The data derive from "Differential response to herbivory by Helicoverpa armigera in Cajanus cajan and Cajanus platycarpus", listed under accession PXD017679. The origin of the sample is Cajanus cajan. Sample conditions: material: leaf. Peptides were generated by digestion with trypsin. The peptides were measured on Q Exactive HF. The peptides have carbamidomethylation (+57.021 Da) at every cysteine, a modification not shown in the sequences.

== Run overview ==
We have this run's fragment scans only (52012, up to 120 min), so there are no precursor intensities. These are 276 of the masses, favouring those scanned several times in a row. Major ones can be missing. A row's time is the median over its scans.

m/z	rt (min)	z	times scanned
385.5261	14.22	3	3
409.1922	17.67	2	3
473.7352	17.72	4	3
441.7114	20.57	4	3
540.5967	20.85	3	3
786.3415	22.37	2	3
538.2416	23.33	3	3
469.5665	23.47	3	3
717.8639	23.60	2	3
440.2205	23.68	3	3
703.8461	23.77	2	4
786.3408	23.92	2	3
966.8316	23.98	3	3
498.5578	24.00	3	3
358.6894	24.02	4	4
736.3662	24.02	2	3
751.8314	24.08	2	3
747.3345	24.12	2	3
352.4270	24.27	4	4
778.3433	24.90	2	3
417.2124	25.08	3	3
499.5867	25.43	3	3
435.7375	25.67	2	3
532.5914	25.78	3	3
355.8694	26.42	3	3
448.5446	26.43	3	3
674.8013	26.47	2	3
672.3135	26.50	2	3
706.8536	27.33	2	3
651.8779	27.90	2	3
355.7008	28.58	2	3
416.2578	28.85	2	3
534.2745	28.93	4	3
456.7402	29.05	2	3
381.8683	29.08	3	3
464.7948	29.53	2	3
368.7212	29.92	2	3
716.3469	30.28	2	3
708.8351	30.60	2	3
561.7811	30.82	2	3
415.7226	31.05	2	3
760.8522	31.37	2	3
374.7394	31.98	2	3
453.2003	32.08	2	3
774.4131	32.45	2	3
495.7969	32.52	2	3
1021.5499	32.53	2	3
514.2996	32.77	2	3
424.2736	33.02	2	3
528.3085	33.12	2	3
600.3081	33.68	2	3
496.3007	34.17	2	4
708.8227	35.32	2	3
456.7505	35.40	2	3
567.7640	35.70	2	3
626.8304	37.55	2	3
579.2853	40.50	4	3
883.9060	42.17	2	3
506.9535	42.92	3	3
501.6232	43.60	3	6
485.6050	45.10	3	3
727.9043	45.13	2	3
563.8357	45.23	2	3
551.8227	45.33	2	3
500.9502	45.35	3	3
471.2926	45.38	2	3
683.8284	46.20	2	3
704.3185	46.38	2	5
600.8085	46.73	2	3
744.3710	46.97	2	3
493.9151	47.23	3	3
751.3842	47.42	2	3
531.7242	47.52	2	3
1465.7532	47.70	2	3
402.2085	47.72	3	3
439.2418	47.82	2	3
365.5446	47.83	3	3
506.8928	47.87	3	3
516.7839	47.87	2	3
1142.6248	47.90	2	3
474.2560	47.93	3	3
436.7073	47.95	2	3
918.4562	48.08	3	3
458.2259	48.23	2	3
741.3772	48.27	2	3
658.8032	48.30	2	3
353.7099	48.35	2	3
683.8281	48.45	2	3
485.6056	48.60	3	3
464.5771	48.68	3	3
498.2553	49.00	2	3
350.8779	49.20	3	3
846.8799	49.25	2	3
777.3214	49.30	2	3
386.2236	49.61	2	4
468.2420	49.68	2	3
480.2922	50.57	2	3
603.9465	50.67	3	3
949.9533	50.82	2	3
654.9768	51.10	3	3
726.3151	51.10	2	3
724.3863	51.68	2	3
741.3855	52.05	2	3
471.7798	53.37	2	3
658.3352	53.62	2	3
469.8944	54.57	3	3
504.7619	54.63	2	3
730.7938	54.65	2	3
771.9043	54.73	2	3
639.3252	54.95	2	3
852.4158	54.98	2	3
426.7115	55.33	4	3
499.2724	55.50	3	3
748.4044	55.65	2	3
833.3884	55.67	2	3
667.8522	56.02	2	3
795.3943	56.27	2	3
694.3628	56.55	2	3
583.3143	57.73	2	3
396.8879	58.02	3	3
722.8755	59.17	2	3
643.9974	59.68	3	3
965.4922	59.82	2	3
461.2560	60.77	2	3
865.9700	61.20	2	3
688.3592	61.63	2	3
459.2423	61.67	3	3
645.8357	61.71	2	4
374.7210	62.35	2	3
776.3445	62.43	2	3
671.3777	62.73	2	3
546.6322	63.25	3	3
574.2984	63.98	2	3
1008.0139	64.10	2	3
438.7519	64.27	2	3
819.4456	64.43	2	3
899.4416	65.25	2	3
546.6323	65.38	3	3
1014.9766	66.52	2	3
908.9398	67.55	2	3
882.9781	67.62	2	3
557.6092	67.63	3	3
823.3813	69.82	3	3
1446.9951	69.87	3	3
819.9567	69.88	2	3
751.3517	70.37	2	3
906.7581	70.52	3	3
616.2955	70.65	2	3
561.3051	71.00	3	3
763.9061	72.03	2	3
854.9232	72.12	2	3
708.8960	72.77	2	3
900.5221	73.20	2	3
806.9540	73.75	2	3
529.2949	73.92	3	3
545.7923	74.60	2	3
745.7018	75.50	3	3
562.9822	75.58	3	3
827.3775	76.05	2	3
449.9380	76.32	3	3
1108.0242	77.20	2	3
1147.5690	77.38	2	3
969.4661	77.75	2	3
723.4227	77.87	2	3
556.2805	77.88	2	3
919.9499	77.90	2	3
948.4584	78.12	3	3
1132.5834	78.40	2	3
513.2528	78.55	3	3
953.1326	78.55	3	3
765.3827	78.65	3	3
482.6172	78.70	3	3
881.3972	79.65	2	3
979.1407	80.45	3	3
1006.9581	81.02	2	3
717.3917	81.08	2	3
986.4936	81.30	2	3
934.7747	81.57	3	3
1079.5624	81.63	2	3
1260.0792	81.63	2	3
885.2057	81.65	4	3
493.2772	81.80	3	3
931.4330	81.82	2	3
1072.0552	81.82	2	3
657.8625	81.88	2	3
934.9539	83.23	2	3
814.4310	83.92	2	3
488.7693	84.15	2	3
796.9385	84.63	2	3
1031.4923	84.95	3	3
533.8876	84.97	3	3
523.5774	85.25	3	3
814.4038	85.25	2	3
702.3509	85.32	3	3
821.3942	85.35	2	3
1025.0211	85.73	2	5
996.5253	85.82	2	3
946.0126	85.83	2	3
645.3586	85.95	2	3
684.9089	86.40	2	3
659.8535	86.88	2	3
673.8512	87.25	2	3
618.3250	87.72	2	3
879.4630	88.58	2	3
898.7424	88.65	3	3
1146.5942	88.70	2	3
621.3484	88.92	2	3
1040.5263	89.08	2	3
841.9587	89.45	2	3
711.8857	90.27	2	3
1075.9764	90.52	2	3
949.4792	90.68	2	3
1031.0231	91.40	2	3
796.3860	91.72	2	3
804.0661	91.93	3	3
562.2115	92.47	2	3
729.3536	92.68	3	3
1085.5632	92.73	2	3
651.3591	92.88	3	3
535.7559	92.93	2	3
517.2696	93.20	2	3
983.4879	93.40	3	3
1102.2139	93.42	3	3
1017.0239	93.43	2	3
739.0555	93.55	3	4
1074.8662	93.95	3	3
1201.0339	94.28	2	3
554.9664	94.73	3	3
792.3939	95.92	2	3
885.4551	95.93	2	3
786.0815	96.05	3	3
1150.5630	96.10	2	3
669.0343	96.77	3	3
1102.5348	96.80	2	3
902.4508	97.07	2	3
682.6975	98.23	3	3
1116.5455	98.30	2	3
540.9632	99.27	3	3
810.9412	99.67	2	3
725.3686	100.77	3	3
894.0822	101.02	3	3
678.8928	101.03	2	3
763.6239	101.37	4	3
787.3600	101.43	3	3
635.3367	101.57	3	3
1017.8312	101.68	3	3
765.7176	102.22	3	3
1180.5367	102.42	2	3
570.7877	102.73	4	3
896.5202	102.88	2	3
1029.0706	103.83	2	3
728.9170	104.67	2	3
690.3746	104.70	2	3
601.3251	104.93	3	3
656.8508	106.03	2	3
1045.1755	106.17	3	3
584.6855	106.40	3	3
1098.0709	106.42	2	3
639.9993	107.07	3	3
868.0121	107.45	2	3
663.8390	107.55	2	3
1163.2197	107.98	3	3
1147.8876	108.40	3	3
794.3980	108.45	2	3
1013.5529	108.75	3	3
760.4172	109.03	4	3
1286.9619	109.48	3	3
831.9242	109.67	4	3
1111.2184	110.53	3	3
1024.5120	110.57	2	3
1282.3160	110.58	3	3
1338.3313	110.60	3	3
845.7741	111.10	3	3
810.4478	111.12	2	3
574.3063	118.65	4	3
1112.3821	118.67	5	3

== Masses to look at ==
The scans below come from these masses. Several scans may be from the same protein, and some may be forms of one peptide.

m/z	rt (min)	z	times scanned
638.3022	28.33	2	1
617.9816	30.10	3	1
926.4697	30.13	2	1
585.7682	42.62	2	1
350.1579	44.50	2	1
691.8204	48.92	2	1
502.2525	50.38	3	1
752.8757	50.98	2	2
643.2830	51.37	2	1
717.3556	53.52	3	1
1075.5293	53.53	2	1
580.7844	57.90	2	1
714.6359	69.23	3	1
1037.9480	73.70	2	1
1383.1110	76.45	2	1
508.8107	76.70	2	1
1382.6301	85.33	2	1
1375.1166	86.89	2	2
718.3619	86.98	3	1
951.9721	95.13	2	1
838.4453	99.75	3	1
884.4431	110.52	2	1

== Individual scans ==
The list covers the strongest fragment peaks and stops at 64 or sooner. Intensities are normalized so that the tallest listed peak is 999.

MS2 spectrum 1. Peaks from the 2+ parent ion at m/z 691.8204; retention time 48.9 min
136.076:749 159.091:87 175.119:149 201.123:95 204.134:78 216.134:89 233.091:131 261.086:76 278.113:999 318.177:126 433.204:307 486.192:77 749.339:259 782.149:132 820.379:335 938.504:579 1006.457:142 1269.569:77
Peaks accounted for:
| m/z | ion |
|---|---|
| 318.177 | y3 |
| 433.204 | y4 |
| 749.339 | y7 |
| 820.379 | y8 |
| 1006.457 | y9 |
| 278.113 | b2 |
| 261.086 | b2-NH3 |
| 136.076 | immonium Y |
| 159.091 | immonium W |
Proposed sequence: YNVWASTQN[Deamidated]GNK
ID confidence: 98%
Competing matches: -

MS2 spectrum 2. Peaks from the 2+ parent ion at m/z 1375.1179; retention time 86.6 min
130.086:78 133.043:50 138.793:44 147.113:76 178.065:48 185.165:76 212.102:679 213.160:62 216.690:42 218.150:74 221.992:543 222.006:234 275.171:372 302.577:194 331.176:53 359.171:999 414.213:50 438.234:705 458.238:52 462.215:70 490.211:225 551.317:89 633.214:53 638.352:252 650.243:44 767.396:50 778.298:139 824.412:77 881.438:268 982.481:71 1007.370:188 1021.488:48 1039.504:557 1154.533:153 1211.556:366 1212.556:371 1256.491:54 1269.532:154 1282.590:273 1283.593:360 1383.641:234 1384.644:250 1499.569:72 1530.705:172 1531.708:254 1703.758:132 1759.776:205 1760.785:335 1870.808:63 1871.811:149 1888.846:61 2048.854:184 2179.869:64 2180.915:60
Peaks accounted for:
| m/z | ion |
|---|---|
| 147.113 | y1 |
| 218.150 | y2 |
| 275.171 | y3 |
| 438.234 | y4 |
| 551.317 | y5 |
| 638.352 | y6 |
| 767.396 | y7 |
| 824.412 | y8 |
| 881.438 | y9 |
| 982.481 | y10 |
| 1039.504 | y11 |
| 1154.533 | y12 |
| 1211.556 | y13 |
| 1282.590 | y14 |
| 1383.641 | y15 |
| 1530.705 | y16 |
| 1759.776 | y19 |
| 213.160 | b2 |
| 130.086 | y1-NH3 |
| 1021.488 | y11-H2O |
| 1870.808 | y20-NH3 |
| 2180.915 | b22-H2O |
| 185.165 | a2 |
| 212.102 | internal-PN |
| 359.171 | internal-PNF |
| 490.211 | internal-PNFM |
| 650.243 | internal-PNFMC |
| 778.298 | internal-PNFMCQ |
| 133.043 | immonium C(cam) |
| 1212.556 | y13 iso1 |
| 1283.593 | y14 iso1 |
| 1384.644 | y15 iso1 |
| 1531.708 | y16 iso1 |
| 1760.785 | y19 iso1 |
Proposed sequence: VIPNFMCQGGDFTAGN[Deamidated]GTGGESIYGAK
ID confidence: 99%
Competing matches: -

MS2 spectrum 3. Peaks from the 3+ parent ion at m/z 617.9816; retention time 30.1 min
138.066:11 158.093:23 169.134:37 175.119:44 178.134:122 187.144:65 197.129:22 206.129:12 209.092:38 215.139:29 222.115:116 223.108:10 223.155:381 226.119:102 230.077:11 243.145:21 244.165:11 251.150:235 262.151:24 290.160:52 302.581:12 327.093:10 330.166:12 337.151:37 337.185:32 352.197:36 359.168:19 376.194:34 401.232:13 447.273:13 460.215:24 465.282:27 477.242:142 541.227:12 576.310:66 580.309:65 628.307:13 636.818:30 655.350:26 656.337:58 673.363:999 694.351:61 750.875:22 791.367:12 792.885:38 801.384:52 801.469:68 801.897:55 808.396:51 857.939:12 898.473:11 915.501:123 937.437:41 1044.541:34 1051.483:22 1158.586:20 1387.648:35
Peaks accounted for:
| m/z | ion |
|---|---|
| 175.119 | y1 |
| 262.151 | y2 |
| 376.194 | y3 |
| 477.242 | y4 |
| 576.310 | y5 |
| 673.363 | y6 |
| 337.185 | y6(2+) |
| 401.232 | y7(2+) |
| 915.501 | y8 |
| 1044.541 | y9 |
| 1158.586 | y10 |
| 636.818 | y11(2+) |
| 1387.648 | y12 |
| 750.875 | y13(2+) |
| 857.939 | y15(2+) |
| 251.150 | b2 |
| 352.197 | b3 |
| 465.282 | b4 |
| 580.309 | b5 |
| 694.351 | b6 |
| 808.396 | b7 |
| 937.437 | b8 |
| 1051.483 | b9 |
| 158.093 | y1-NH3 |
| 359.168 | y3-NH3 |
| 460.215 | y4-NH3 |
| 655.350 | y6-H2O |
| 656.337 | y6-NH3 |
| 898.473 | y8-NH3 |
| 628.307 | y11-NH3(2+) |
| 792.885 | y14-NH3(2+) |
| 447.273 | b4-H2O |
| 791.367 | b7-NH3 |
| 223.155 | a2 |
| 169.134 | internal-PV-CO |
| 187.144 | internal-IT-CO |
| 197.129 | internal-PV |
| 215.139 | internal-IT |
| 230.077 | internal-DN |
| 243.145 | internal-NK |
| 330.166 | internal-TLD |
Proposed sequence: HITLDNNENKPVTNSR
ID confidence: 99%
Competing matches: -

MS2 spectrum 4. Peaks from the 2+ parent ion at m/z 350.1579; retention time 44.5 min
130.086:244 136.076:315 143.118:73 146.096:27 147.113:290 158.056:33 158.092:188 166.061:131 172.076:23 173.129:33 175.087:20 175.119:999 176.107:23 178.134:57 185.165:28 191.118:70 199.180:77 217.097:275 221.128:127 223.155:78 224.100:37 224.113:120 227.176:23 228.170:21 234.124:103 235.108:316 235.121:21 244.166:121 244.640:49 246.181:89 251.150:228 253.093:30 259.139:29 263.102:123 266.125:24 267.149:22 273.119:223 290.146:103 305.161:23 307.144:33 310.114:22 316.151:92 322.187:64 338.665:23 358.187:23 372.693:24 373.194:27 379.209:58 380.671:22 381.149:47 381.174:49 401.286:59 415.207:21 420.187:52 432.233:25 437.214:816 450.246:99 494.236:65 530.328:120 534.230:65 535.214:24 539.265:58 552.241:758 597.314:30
Peaks accounted for: none
Proposed sequence: unknown

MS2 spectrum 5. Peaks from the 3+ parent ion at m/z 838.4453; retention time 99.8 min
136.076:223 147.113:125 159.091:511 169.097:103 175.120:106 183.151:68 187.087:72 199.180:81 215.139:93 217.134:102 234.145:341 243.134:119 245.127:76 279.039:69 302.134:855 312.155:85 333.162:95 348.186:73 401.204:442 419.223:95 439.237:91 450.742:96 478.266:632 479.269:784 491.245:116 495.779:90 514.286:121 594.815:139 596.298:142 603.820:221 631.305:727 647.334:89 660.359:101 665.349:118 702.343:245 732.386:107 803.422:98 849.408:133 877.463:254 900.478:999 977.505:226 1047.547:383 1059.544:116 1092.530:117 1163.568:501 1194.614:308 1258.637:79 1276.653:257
Peaks accounted for:
| m/z | ion |
|---|---|
| 147.113 | y1 |
| 491.245 | y5 |
| 732.386 | y7 |
| 803.422 | y8 |
| 900.478 | y9 |
| 450.742 | y9(2+) |
| 1047.547 | y10 |
| 1194.614 | y11 |
| 596.298 | b5 |
| 877.463 | b8 |
| 439.237 | b8(2+) |
| 495.779 | b9(2+) |
| 603.820 | b11(2+) |
| 660.359 | b12(2+) |
| 594.815 | b11-H2O(2+) |
Proposed sequence: IGCHKPALIESLFFPALQGETGK
ID confidence: 99%
Competing matches: -

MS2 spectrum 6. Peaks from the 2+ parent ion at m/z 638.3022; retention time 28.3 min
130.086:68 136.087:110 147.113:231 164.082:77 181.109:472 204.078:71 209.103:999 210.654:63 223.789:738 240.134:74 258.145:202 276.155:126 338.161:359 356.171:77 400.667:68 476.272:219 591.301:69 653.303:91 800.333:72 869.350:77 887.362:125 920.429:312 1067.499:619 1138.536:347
Peaks accounted for:
| m/z | ion |
|---|---|
| 147.113 | y1 |
| 276.155 | y2 |
| 476.272 | y4 |
| 591.301 | y5 |
| 920.429 | y9 |
| 1067.499 | y10 |
| 1138.536 | y11 |
| 209.103 | b2 |
| 356.171 | b3 |
| 800.333 | b8 |
| 400.667 | b8(2+) |
| 887.362 | b9 |
| 130.086 | y1-NH3 |
| 258.145 | y2-H2O |
| 338.161 | b3-H2O |
| 869.350 | b9-H2O |
| 181.109 | a2 |
Proposed sequence: HAFSGGQDSIEK
ID confidence: 99%
Competing matches: -

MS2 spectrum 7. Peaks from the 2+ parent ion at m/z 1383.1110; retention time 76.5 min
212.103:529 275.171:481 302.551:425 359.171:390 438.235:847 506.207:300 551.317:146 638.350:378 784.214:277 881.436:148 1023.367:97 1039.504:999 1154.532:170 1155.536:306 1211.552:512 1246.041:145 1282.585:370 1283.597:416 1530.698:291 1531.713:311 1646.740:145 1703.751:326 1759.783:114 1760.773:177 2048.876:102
Relative to scan 2, the neutral mass is about 15.99 Da heavier. The peaks in common include that scan's y6, y9, y11, y12, y13, y14, y16 and y19.
Peaks accounted for:
| m/z | ion |
|---|---|
| 275.171 | y3 |
| 438.235 | y4 |
| 551.317 | y5 |
| 638.350 | y6 |
| 881.436 | y9 |
| 1039.504 | y11 |
| 1154.532 | y12 |
| 1211.552 | y13 |
| 1282.585 | y14 |
| 1530.698 | y16 |
| 1759.783 | y19 |
| 212.103 | internal-PN |
| 359.171 | internal-PNF |
| 506.207 | internal-PNFM[Oxidation] |
| 1283.597 | y14 iso1 |
| 1531.713 | y16 iso1 |
| 1760.773 | y19 iso1 |
Proposed sequence: VIPNFM[Oxidation]CQGGDFTAGN[Deamidated]GTGGESIYGAK
ID confidence: 90%
Competing matches: -

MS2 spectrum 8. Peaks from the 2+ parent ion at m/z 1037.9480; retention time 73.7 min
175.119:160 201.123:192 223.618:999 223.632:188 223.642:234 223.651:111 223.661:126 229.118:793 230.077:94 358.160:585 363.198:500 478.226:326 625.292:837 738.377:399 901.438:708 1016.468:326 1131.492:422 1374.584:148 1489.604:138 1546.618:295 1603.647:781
Peaks accounted for:
| m/z | ion |
|---|---|
| 175.119 | y1 |
| 363.198 | y3 |
| 478.226 | y4 |
| 625.292 | y5 |
| 738.377 | y6 |
| 901.438 | y7 |
| 1016.468 | y8 |
| 1131.492 | y9 |
| 1374.584 | y11 |
| 1489.604 | y12 |
| 1546.618 | y13 |
| 1603.647 | y14 |
| 229.118 | b2 |
| 358.160 | b3 |
| 201.123 | a2 |
| 230.077 | internal-DN |
Proposed sequence: VEELGGDNEDDYIFDSTR at M+1
ID confidence: 99%
Competing matches: -

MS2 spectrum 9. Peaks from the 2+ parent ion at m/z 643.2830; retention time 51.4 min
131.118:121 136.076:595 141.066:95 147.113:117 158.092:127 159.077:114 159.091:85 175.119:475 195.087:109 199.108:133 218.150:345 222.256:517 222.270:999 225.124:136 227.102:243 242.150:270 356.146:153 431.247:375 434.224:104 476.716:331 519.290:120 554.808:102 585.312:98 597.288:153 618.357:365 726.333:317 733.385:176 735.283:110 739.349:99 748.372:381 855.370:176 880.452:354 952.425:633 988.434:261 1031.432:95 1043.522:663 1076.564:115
Peaks accounted for:
| m/z | ion |
|---|---|
| 147.113 | y1 |
| 218.150 | y2 |
| 434.224 | y4 |
| 597.288 | y5 |
| 726.333 | y6 |
| 855.370 | y7 |
| 952.425 | y8 |
| 476.716 | y8(2+) |
| 159.077 | a2 |
| 356.146 | internal-PEE |
| 735.283 | internal-PEEYTD |
| 136.076 | immonium Y |
Proposed sequence: ADFPEEYTDAK
ID confidence: 99%
Competing matches: -

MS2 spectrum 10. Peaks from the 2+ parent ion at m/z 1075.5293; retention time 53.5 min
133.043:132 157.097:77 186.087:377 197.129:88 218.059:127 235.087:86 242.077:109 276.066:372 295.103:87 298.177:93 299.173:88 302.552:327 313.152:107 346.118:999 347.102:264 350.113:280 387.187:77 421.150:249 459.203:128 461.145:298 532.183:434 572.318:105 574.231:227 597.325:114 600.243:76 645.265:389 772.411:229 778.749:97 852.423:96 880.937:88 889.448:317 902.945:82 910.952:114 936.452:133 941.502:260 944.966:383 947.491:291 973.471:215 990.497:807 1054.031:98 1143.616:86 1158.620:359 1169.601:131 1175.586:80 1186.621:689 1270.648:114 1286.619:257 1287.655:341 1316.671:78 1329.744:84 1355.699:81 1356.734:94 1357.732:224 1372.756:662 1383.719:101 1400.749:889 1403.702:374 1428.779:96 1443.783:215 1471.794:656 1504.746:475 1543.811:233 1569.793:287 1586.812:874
Peaks accounted for:
| m/z | ion |
|---|---|
| 1316.671 | y12 |
| 1403.702 | y13 |
| 1504.746 | y14 |
| 157.097 | b2 |
| 990.497 | b10 |
| 1186.621 | b12 |
| 1287.655 | b13 |
| 1400.749 | b14 |
| 1471.794 | b15 |
| 1586.812 | b16 |
| 387.187 | y4-NH3 |
| 944.966 | y18-H2O(2+) |
| 313.152 | b4-H2O |
| 973.471 | b10-NH3 |
| 1169.601 | b12-NH3 |
| 1270.648 | b13-NH3 |
| 1383.719 | b14-NH3 |
| 1569.793 | b16-NH3 |
| 1158.620 | a12 |
| 1372.756 | a14 |
| 186.087 | internal-GQ |
| 197.129 | internal-PV |
| 218.059 | internal-CG |
| 276.066 | internal-DC |
| 298.177 | internal-PVT |
| 299.173 | internal-GQL |
| 346.118 | internal-CGQ |
| 347.102 | internal-ADC |
| 459.203 | internal-CGQL |
| 461.145 | internal-DCGQ |
| 597.325 | internal-PVTIAD |
| 133.043 | immonium C(cam) |
Proposed sequence: VGSSSGK[Carbamyl]TSRPVTIADCGQLS
ID confidence: 90%
Competing matches: -

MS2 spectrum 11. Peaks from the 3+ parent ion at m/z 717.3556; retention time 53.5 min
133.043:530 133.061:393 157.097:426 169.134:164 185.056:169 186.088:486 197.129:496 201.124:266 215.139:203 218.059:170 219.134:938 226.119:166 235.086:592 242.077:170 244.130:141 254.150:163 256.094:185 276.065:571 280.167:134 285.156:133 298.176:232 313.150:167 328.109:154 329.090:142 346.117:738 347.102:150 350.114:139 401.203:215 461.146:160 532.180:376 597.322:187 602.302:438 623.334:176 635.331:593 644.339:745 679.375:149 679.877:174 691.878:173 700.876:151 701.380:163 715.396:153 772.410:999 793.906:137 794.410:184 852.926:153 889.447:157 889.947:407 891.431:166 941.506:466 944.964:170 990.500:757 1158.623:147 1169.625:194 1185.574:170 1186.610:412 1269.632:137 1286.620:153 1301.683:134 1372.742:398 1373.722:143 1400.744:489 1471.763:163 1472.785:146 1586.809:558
Peaks accounted for:
| m/z | ion |
|---|---|
| 219.134 | y2 |
| 157.097 | b2 |
| 244.130 | b3 |
| 990.500 | b10 |
| 1186.610 | b12 |
| 644.339 | b13(2+) |
| 1400.744 | b14 |
| 700.876 | b14(2+) |
| 1471.763 | b15 |
| 1586.809 | b16 |
| 793.906 | b16(2+) |
| 201.124 | y2-H2O |
| 944.964 | y18-H2O(2+) |
| 226.119 | b3-H2O |
| 313.150 | b4-H2O |
| 1269.632 | b13-H2O |
| 635.331 | b13-H2O(2+) |
| 691.878 | b14-H2O(2+) |
| 1158.623 | a12 |
| 1372.742 | a14 |
| 280.167 | internal-PVT-H2O |
| 298.176 | internal-PVT |
| 346.117 | internal-CGQ |
| 347.102 | internal-ADC |
| 401.203 | internal-TIAD |
| 461.146 | internal-DCGQ |
| 597.322 | internal-PVTIAD |
| 133.043 | immonium C(cam) |
| 701.380 | b14(2+) iso1 |
| 794.410 | b16(2+) iso1 |
Proposed sequence: VGSSSGK[Carbamyl]TSRPVTIADCGQLS
ID confidence: 40%
Competing matches: -

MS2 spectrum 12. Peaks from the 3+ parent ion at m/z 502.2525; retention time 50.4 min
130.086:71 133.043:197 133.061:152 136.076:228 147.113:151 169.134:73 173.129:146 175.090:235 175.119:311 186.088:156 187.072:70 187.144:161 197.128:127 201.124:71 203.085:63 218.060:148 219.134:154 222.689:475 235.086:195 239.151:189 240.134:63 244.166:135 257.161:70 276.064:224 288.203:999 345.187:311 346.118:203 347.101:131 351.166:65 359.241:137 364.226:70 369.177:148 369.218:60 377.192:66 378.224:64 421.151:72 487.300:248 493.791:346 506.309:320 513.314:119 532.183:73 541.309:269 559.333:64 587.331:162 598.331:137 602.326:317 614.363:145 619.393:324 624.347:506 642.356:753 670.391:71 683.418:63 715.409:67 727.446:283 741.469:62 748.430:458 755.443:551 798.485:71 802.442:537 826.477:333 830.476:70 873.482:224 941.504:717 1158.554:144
Compared with scan 10, this peptide measures about 645.31 Da lighter. Moved by the same mass: scan 10's b10 to 345.187 (b3 here), b12 to 541.309 (b5 here), b13 to 642.356 (b6 here), b14 to 755.443 (b7 here), b15 to 826.477 (b8 here).
Peaks accounted for:
| m/z | ion |
|---|---|
| 219.134 | y2 |
| 345.187 | b3 |
| 541.309 | b5 |
| 642.356 | b6 |
| 755.443 | b7 |
| 378.224 | b7(2+) |
| 826.477 | b8 |
| 941.504 | b9 |
| 1158.554 | b11 |
| 201.124 | y2-H2O |
| 624.347 | b6-H2O |
| 369.218 | b7-H2O(2+) |
| 513.314 | a5 |
| 614.363 | a6 |
| 727.446 | a7 |
| 798.485 | a8 |
| 346.118 | internal-CGQ |
| 347.101 | internal-ADC |
| 133.043 | immonium C(cam) |
Proposed sequence: TSRPVTIADCGQLS
ID confidence: 99%
Competing matches: -
Another precursor seems to contribute: MASIDAQLR, 2+, precursor 502.76. Ions: y1 175.119, b2 203.085, y2 288.203, y4 487.300, y5 602.326, y6 715.409, y7 802.442, y8 873.482

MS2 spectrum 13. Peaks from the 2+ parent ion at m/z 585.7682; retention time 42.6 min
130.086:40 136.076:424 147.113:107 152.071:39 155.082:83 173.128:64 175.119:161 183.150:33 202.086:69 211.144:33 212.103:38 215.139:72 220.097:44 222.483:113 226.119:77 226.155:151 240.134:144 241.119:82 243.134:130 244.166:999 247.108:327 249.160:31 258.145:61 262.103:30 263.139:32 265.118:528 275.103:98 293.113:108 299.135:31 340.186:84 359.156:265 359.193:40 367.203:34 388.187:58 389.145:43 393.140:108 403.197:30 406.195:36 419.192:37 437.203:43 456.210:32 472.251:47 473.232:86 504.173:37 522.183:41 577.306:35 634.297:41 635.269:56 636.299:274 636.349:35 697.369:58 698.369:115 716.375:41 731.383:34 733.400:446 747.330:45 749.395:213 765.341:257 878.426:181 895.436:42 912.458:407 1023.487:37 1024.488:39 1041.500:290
Peaks accounted for:
| m/z | ion |
|---|---|
| 147.113 | y1 |
| 244.166 | y2 |
| 359.193 | y3 |
| 473.232 | y4 |
| 636.299 | y5 |
| 765.341 | y6 |
| 878.426 | y7 |
| 293.113 | b2 |
| 406.195 | b3 |
| 130.086 | y1-NH3 |
| 226.155 | y2-H2O |
| 456.210 | y4-NH3 |
| 747.330 | y6-H2O |
| 1023.487 | y8-H2O |
| 275.103 | b2-H2O |
| 388.187 | b3-H2O |
| 265.118 | a2 |
| 215.139 | internal-LE-CO |
| 243.134 | internal-LE |
| 393.140 | internal-YND |
| 522.183 | internal-EYND |
| 136.076 | immonium Y |
| 1024.488 | y8-H2O iso1 |
Proposed sequence: EYLEYNDPK
ID confidence: 99%
Competing matches: -

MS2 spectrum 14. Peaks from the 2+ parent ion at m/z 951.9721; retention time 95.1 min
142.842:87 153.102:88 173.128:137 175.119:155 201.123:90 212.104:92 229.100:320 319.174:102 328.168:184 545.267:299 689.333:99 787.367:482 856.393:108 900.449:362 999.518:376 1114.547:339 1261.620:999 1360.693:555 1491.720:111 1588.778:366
Peaks accounted for:
| m/z | ion |
|---|---|
| 175.119 | y1 |
| 319.174 | y3 |
| 545.267 | y5 |
| 787.367 | y7 |
| 900.449 | y8 |
| 999.518 | y9 |
| 1114.547 | y10 |
| 1261.620 | y11 |
| 1360.693 | y12 |
| 1491.720 | y13 |
| 1588.778 | y14 |
| 201.123 | b2 |
| 173.128 | a2 |
| 212.104 | internal-NP |
| 229.100 | internal-PM |
| 328.168 | internal-PMV |
| 689.333 | internal-PMVFDV |
Proposed sequence: SLNPMVFDVLNQPEGSR
ID confidence: 99%
Competing matches: -

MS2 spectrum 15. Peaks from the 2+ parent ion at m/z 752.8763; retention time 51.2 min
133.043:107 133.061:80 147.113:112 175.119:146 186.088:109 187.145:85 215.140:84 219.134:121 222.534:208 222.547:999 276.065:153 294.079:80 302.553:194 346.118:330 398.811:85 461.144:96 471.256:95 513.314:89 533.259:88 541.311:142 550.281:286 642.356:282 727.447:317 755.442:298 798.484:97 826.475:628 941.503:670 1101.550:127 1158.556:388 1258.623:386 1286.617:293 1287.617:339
Same neutral mass as scan 12, in a different charge state. Shared peaks include that scan's b5, b6, b7, b8, b9, b11 and y2.
Peaks accounted for:
| m/z | ion |
|---|---|
| 219.134 | y2 |
| 541.311 | b5 |
| 642.356 | b6 |
| 755.442 | b7 |
| 826.475 | b8 |
| 941.503 | b9 |
| 471.256 | b9(2+) |
| 1158.556 | b11 |
| 1286.617 | b12 |
| 513.314 | a5 |
| 727.447 | a7 |
| 798.484 | a8 |
| 1258.623 | a12 |
| 186.088 | internal-GQ |
| 187.145 | internal-TI-CO |
| 215.140 | internal-TI |
| 276.065 | internal-DC |
| 346.118 | internal-CGQ |
| 461.144 | internal-DCGQ |
| 133.043 | immonium C(cam) |
| 1287.617 | b12 iso1 |
Proposed sequence: TSRPVTIADCGQLS
ID confidence: 99%
Competing matches: -

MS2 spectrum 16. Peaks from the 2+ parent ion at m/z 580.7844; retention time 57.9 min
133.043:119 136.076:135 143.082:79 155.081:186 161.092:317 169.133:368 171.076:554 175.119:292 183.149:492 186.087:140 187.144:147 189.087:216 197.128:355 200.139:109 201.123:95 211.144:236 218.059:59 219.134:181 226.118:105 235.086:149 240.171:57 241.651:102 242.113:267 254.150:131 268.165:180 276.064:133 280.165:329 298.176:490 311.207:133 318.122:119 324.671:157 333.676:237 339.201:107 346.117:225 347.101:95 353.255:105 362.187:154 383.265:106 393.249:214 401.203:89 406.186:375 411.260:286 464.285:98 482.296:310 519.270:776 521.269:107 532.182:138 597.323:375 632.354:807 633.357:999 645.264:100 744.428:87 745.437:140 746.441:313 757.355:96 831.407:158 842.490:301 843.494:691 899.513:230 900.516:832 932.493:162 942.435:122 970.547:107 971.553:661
Against scan 12, the neutral mass is about 344.18 Da lighter. Recurring here: scan 12's y2. Shifted by that mass: that scan's b5 to 197.128 (b2 here), b6 to 298.176 (b3 here), b7 to 411.260 (b4 here), b8 to 482.296 (b5 here), b9 to 597.323 (b6 here).
Peaks accounted for:
| m/z | ion |
|---|---|
| 219.134 | y2 |
| 197.128 | b2 |
| 298.176 | b3 |
| 411.260 | b4 |
| 482.296 | b5 |
| 597.323 | b6 |
| 757.355 | b7 |
| 942.435 | b9 |
| 201.123 | y2-H2O |
| 280.165 | b3-H2O |
| 393.249 | b4-H2O |
| 464.285 | b5-H2O |
| 169.133 | a2 |
| 383.265 | a4 |
| 346.117 | internal-CGQ |
| 347.101 | internal-ADC |
| 401.203 | internal-TIAD |
| 133.043 | immonium C(cam) |
Proposed sequence: PVTIADCGQLS
ID confidence: 99%
Competing matches: -

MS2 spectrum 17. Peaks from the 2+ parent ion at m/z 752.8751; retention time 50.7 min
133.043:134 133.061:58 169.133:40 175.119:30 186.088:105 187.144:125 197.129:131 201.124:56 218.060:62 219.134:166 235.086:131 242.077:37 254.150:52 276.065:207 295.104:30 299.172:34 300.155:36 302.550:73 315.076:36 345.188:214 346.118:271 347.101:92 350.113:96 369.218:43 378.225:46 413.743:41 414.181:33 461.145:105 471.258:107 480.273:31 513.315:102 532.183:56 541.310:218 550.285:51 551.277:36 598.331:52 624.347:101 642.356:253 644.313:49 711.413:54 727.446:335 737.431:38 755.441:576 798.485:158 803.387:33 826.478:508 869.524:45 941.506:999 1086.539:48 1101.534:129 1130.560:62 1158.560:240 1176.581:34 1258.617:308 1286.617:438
The same neutral mass as scan 12, in a different charge state and at about the same time. Recurring here: that scan's b5, b6, b7, b7(2+), b8, b9, b11 and y2.
Peaks accounted for:
| m/z | ion |
|---|---|
| 219.134 | y2 |
| 345.188 | b3 |
| 541.310 | b5 |
| 642.356 | b6 |
| 755.441 | b7 |
| 378.225 | b7(2+) |
| 826.478 | b8 |
| 413.743 | b8(2+) |
| 941.506 | b9 |
| 471.258 | b9(2+) |
| 1101.534 | b10 |
| 551.277 | b10(2+) |
| 1158.560 | b11 |
| 1286.617 | b12 |
| 201.124 | y2-H2O |
| 624.347 | b6-H2O |
| 737.431 | b7-H2O |
| 369.218 | b7-H2O(2+) |
| 513.315 | a5 |
| 727.446 | a7 |
| 798.485 | a8 |
| 1130.560 | a11 |
| 1258.617 | a12 |
| 169.133 | internal-PV-CO |
| 186.088 | internal-GQ |
| 197.129 | internal-PV |
| 218.060 | internal-CG |
| 276.065 | internal-DC |
| 299.172 | internal-GQL |
| 300.155 | internal-IAD |
| 346.118 | internal-CGQ |
| 347.101 | internal-ADC |
| 461.145 | internal-DCGQ |
| 133.043 | immonium C(cam) |
Proposed sequence: TSRPVTIADCGQLS
ID confidence: 99%
Competing matches: -

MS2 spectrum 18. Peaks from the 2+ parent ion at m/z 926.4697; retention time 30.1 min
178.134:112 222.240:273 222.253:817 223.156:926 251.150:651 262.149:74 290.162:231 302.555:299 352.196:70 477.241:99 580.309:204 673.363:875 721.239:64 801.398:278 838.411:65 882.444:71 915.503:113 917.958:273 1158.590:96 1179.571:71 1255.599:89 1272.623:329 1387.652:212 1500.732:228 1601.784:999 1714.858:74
The same neutral mass as scan 3, in a different charge state and at about the same time. Shared peaks include scan 3's b3, b5, y2, y4, y6, y8, y10 and y12.
Peaks accounted for:
| m/z | ion |
|---|---|
| 262.149 | y2 |
| 477.241 | y4 |
| 673.363 | y6 |
| 915.503 | y8 |
| 1158.590 | y10 |
| 1272.623 | y11 |
| 1387.652 | y12 |
| 1500.732 | y13 |
| 1601.784 | y14 |
| 801.398 | y14(2+) |
| 1714.858 | y15 |
| 251.150 | b2 |
| 352.196 | b3 |
| 580.309 | b5 |
| 1179.571 | b10 |
| 1255.599 | y11-NH3 |
| 223.156 | a2 |
| 917.958 | precursor-NH3(2+) |
Proposed sequence: HITLDNNENKPVTNSR
ID confidence: 99%
Competing matches: -

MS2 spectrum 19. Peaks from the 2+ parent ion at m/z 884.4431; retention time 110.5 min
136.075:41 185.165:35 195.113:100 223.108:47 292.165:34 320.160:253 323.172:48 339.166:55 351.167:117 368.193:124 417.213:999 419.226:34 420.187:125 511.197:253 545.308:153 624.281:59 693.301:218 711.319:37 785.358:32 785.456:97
Peaks accounted for: none
Proposed sequence: no peptide assigned

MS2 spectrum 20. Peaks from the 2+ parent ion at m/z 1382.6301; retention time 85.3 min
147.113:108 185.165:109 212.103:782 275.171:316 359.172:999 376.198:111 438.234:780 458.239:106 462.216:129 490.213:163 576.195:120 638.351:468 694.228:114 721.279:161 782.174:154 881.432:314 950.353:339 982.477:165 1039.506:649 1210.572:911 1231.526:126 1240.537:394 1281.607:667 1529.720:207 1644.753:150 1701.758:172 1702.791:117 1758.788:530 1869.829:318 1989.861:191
Compared with scan 7, this peptide measures about 0.96 Da lighter. Recurring here: scan 7's y3, y4, y6, y9 and y11. Moved by the same mass: that scan's y13 to 1210.572, y14 to 1281.607, y16 to 1529.720, y19 to 1758.788.
Peaks accounted for:
| m/z | ion |
|---|---|
| 147.113 | y1 |
| 275.171 | y3 |
| 438.234 | y4 |
| 638.351 | y6 |
| 881.432 | y9 |
| 982.477 | y10 |
| 1039.506 | y11 |
| 1210.572 | y13 |
| 1281.607 | y14 |
| 1529.720 | y16 |
| 1644.753 | y17 |
| 1701.758 | y18 |
| 1758.788 | y19 |
| 1869.829 | y20-NH3 |
| 185.165 | a2 |
| 212.103 | internal-PN |
| 359.172 | internal-PNF |
Proposed sequence: VIPNFM[Oxidation]CQGGDFTAGNGTGGESIYGAK
ID confidence: 90%
Competing matches: -

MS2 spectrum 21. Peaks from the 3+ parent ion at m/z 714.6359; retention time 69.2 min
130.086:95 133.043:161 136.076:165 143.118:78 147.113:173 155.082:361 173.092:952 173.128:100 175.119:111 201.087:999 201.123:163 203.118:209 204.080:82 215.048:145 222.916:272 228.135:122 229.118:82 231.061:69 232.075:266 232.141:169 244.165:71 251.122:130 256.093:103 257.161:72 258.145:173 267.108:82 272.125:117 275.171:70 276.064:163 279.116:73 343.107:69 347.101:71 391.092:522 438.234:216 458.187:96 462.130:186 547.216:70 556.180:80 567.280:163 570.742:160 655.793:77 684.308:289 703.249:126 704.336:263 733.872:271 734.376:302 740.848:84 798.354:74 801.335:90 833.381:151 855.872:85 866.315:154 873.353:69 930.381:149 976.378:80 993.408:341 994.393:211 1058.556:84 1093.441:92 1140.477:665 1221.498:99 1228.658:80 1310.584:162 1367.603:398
Peaks accounted for:
| m/z | ion |
|---|---|
| 147.113 | y1 |
| 275.171 | y2 |
| 438.234 | y3 |
| 567.280 | y4 |
| 704.336 | y5 |
| 833.381 | y6 |
| 993.408 | y7 |
| 1140.477 | y8 |
| 570.742 | y8(2+) |
| 1310.584 | y10 |
| 655.793 | y10(2+) |
| 1367.603 | y11 |
| 684.308 | y11(2+) |
| 740.848 | y12(2+) |
| 798.354 | y13(2+) |
| 855.872 | y14(2+) |
| 201.087 | b2 |
| 272.125 | b3 |
| 130.086 | y1-NH3 |
| 257.161 | y2-H2O |
| 258.145 | y2-NH3 |
| 976.378 | y7-NH3 |
| 173.092 | a2 |
| 201.123 | internal-DL-CO |
| 204.080 | internal-AC-CO |
| 228.135 | internal-LGG |
| 229.118 | internal-DL |
| 231.061 | internal-DD |
| 232.075 | internal-AC |
| 267.108 | internal-EH |
| 276.064 | internal-CD |
| 347.101 | internal-ACD |
| 391.092 | internal-CDD |
| 462.130 | internal-ACDD |
| 556.180 | internal-CEHE |
| 133.043 | immonium C(cam) |
| 136.076 | immonium Y |
Proposed sequence: AEACDDLGGIFCEHEYQK
ID confidence: 99%
Competing matches: -

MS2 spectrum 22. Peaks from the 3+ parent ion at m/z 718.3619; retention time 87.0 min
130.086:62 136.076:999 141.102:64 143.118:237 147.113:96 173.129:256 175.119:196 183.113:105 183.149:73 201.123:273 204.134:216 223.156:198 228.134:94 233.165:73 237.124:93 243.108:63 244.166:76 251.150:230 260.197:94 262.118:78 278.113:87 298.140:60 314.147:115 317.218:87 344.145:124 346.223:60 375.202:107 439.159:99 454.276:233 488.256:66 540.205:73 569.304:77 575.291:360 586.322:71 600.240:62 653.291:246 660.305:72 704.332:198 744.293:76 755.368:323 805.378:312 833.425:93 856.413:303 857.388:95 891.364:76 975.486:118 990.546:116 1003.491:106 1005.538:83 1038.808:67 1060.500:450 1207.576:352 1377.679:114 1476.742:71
Peaks accounted for:
| m/z | ion |
|---|---|
| 147.113 | y1 |
| 204.134 | y2 |
| 317.218 | y3 |
| 454.276 | y4 |
| 569.304 | y5 |
| 755.368 | y7 |
| 856.413 | y8 |
| 1003.491 | y9 |
| 1060.500 | y10 |
| 1207.576 | y11 |
| 1377.679 | y13 |
| 1476.742 | y14 |
| 201.123 | b2 |
| 833.425 | b8 |
| 130.086 | y1-NH3 |
| 183.113 | b2-H2O |
| 660.305 | b6-NH3 |
| 173.129 | a2 |
| 223.156 | internal-HI-CO |
| 228.134 | internal-AVG |
| 243.108 | internal-NQ |
| 251.150 | internal-HI |
| 278.113 | internal-YN |
| 314.147 | internal-NQA |
| 375.202 | internal-GIFG |
| 439.159 | internal-GEDH |
| 136.076 | immonium Y |
Proposed sequence: VTYNQAVGIFGFTGEDHIGK
ID confidence: 99%
Competing matches: -

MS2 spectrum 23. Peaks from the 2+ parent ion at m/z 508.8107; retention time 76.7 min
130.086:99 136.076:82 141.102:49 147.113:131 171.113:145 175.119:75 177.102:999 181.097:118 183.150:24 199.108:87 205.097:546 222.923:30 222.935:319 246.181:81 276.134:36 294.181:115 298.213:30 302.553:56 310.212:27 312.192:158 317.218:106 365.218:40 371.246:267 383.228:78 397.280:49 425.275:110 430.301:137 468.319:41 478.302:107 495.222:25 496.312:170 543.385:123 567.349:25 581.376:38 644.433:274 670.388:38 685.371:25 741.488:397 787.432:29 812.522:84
Peaks accounted for:
| m/z | ion |
|---|---|
| 147.113 | y1 |
| 246.181 | y2 |
| 317.218 | y3 |
| 430.301 | y4 |
| 543.385 | y5 |
| 644.433 | y6 |
| 741.488 | y7 |
| 371.246 | y7(2+) |
| 812.522 | y8 |
| 205.097 | b2 |
| 276.134 | b3 |
| 130.086 | y1-NH3 |
| 177.102 | a2 |
| 171.113 | internal-AV |
| 181.097 | internal-PT-H2O |
| 199.108 | internal-PT |
| 294.181 | internal-PTI-H2O |
| 298.213 | internal-ILA |
| 312.192 | internal-PTI |
| 383.228 | internal-APTI |
| 397.280 | internal-ILAV |
| 425.275 | internal-PTIL |
| 496.312 | internal-PTILA |
Proposed sequence: GFAPTILAVK
ID confidence: 99%
Competing matches: -

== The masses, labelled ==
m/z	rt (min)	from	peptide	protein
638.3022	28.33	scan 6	HAFSGGQDSIEK	Tryptophan--tRNA ligase, cytoplasmic (A0A151TGC9)
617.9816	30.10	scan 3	HITLDNNENKPVTNSR	YTH domain-containing family protein (A0A151UBY2)
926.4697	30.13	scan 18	HITLDNNENKPVTNSR	YTH domain-containing family protein (A0A151UBY2)
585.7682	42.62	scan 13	EYLEYNDPK	Light-regulated protein (A0A151T914)
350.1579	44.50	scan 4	unknown	-
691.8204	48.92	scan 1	YNVWASTQN[Deamidated]GNK	YTH domain-containing family protein (A0A151UBY2)
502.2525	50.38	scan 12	TSRPVTIADCGQLS	Peptidyl-prolyl cis-trans isomerase (A0A151RAJ7)
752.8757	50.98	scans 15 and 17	TSRPVTIADCGQLS	Peptidyl-prolyl cis-trans isomerase (A0A151RAJ7)
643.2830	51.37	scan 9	ADFPEEYTDAK	YTH domain-containing family protein (A0A151UBY2)
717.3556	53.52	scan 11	VGSSSGK[Carbamyl]TSRPVTIADCGQLS (only a guess)	Peptidyl-prolyl cis-trans isomerase (A0A151RAJ7), if the peptide is right
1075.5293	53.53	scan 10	VGSSSGK[Carbamyl]TSRPVTIADCGQLS	Peptidyl-prolyl cis-trans isomerase (A0A151RAJ7)
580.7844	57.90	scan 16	PVTIADCGQLS	Peptidyl-prolyl cis-trans isomerase (A0A151RAJ7)
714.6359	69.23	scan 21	AEACDDLGGIFCEHEYQK	Light-regulated protein (A0A151T914)
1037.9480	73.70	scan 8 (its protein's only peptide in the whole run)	VEELGGDNEDDYIFDSTR at M+1	Histone-lysine N-methyltransferase, H3 lysine-9 specific SUVH1 (A0A151TAH5) (rests on one peptide)
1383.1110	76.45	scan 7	VIPNFM[Oxidation]CQGGDFTAGN[Deamidated]GTGGESIYGAK	Peptidyl-prolyl cis-trans isomerase (A0A151RAJ7)
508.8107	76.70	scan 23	GFAPTILAVK	YTH domain-containing family protein (A0A151UBY2)
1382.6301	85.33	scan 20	VIPNFM[Oxidation]CQGGDFTAGNGTGGESIYGAK	Peptidyl-prolyl cis-trans isomerase (A0A151RAJ7)
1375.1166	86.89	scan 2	VIPNFMCQGGDFTAGN[Deamidated]GTGGESIYGAK	Peptidyl-prolyl cis-trans isomerase (A0A151RAJ7)
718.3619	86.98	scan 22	VTYNQAVGIFGFTGEDHIGK	Tryptophan--tRNA ligase, cytoplasmic (A0A151TGC9)
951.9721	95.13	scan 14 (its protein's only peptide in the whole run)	SLNPMVFDVLNQPEGSR	Histone-lysine N-methyltransferase, H3 lysine-9 specific SUVH1 (A0A151TAH5) (rests on one peptide)
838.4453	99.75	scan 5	IGCHKPALIESLFFPALQGETGK	Tryptophan--tRNA ligase, cytoplasmic (A0A151TGC9)
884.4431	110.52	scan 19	unknown	-

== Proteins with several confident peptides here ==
- Scans 1, 3, 9, 18 and 23: 4 peptides of YTH domain-containing family protein (KK1_021097, A0A151UBY2). These scans cover residues 403-412, 441-451, 469-480 and 555-570 of its 705 residues.
- Scans 2, 7, 10, 12, 15, 16, 17 and 20: 4 peptides of Peptidyl-prolyl cis-trans isomerase (KK1_039023, A0A151RAJ7). These scans cover residues 63-89 and 152-172 of its 172 residues. Scan 11 may belong here too.
- Scans 5, 6 and 22: 3 peptides of Tryptophan--tRNA ligase, cytoplasmic (KK1_012399, A0A151TGC9). These scans cover residues 191-210, 260-282 and 308-319 of its 404 residues.
- Scans 8 and 14: 2 peptides of Histone-lysine N-methyltransferase, H3 lysine-9 specific SUVH1 (KK1_018649, A0A151TAH5). These scans cover residues 165-181 and 561-578 of its 683 residues.
- Scans 13 and 21: 2 peptides of Light-regulated protein (KK1_018127, A0A151T914). These scans cover residues 103-111 and 116-133 of its 136 residues.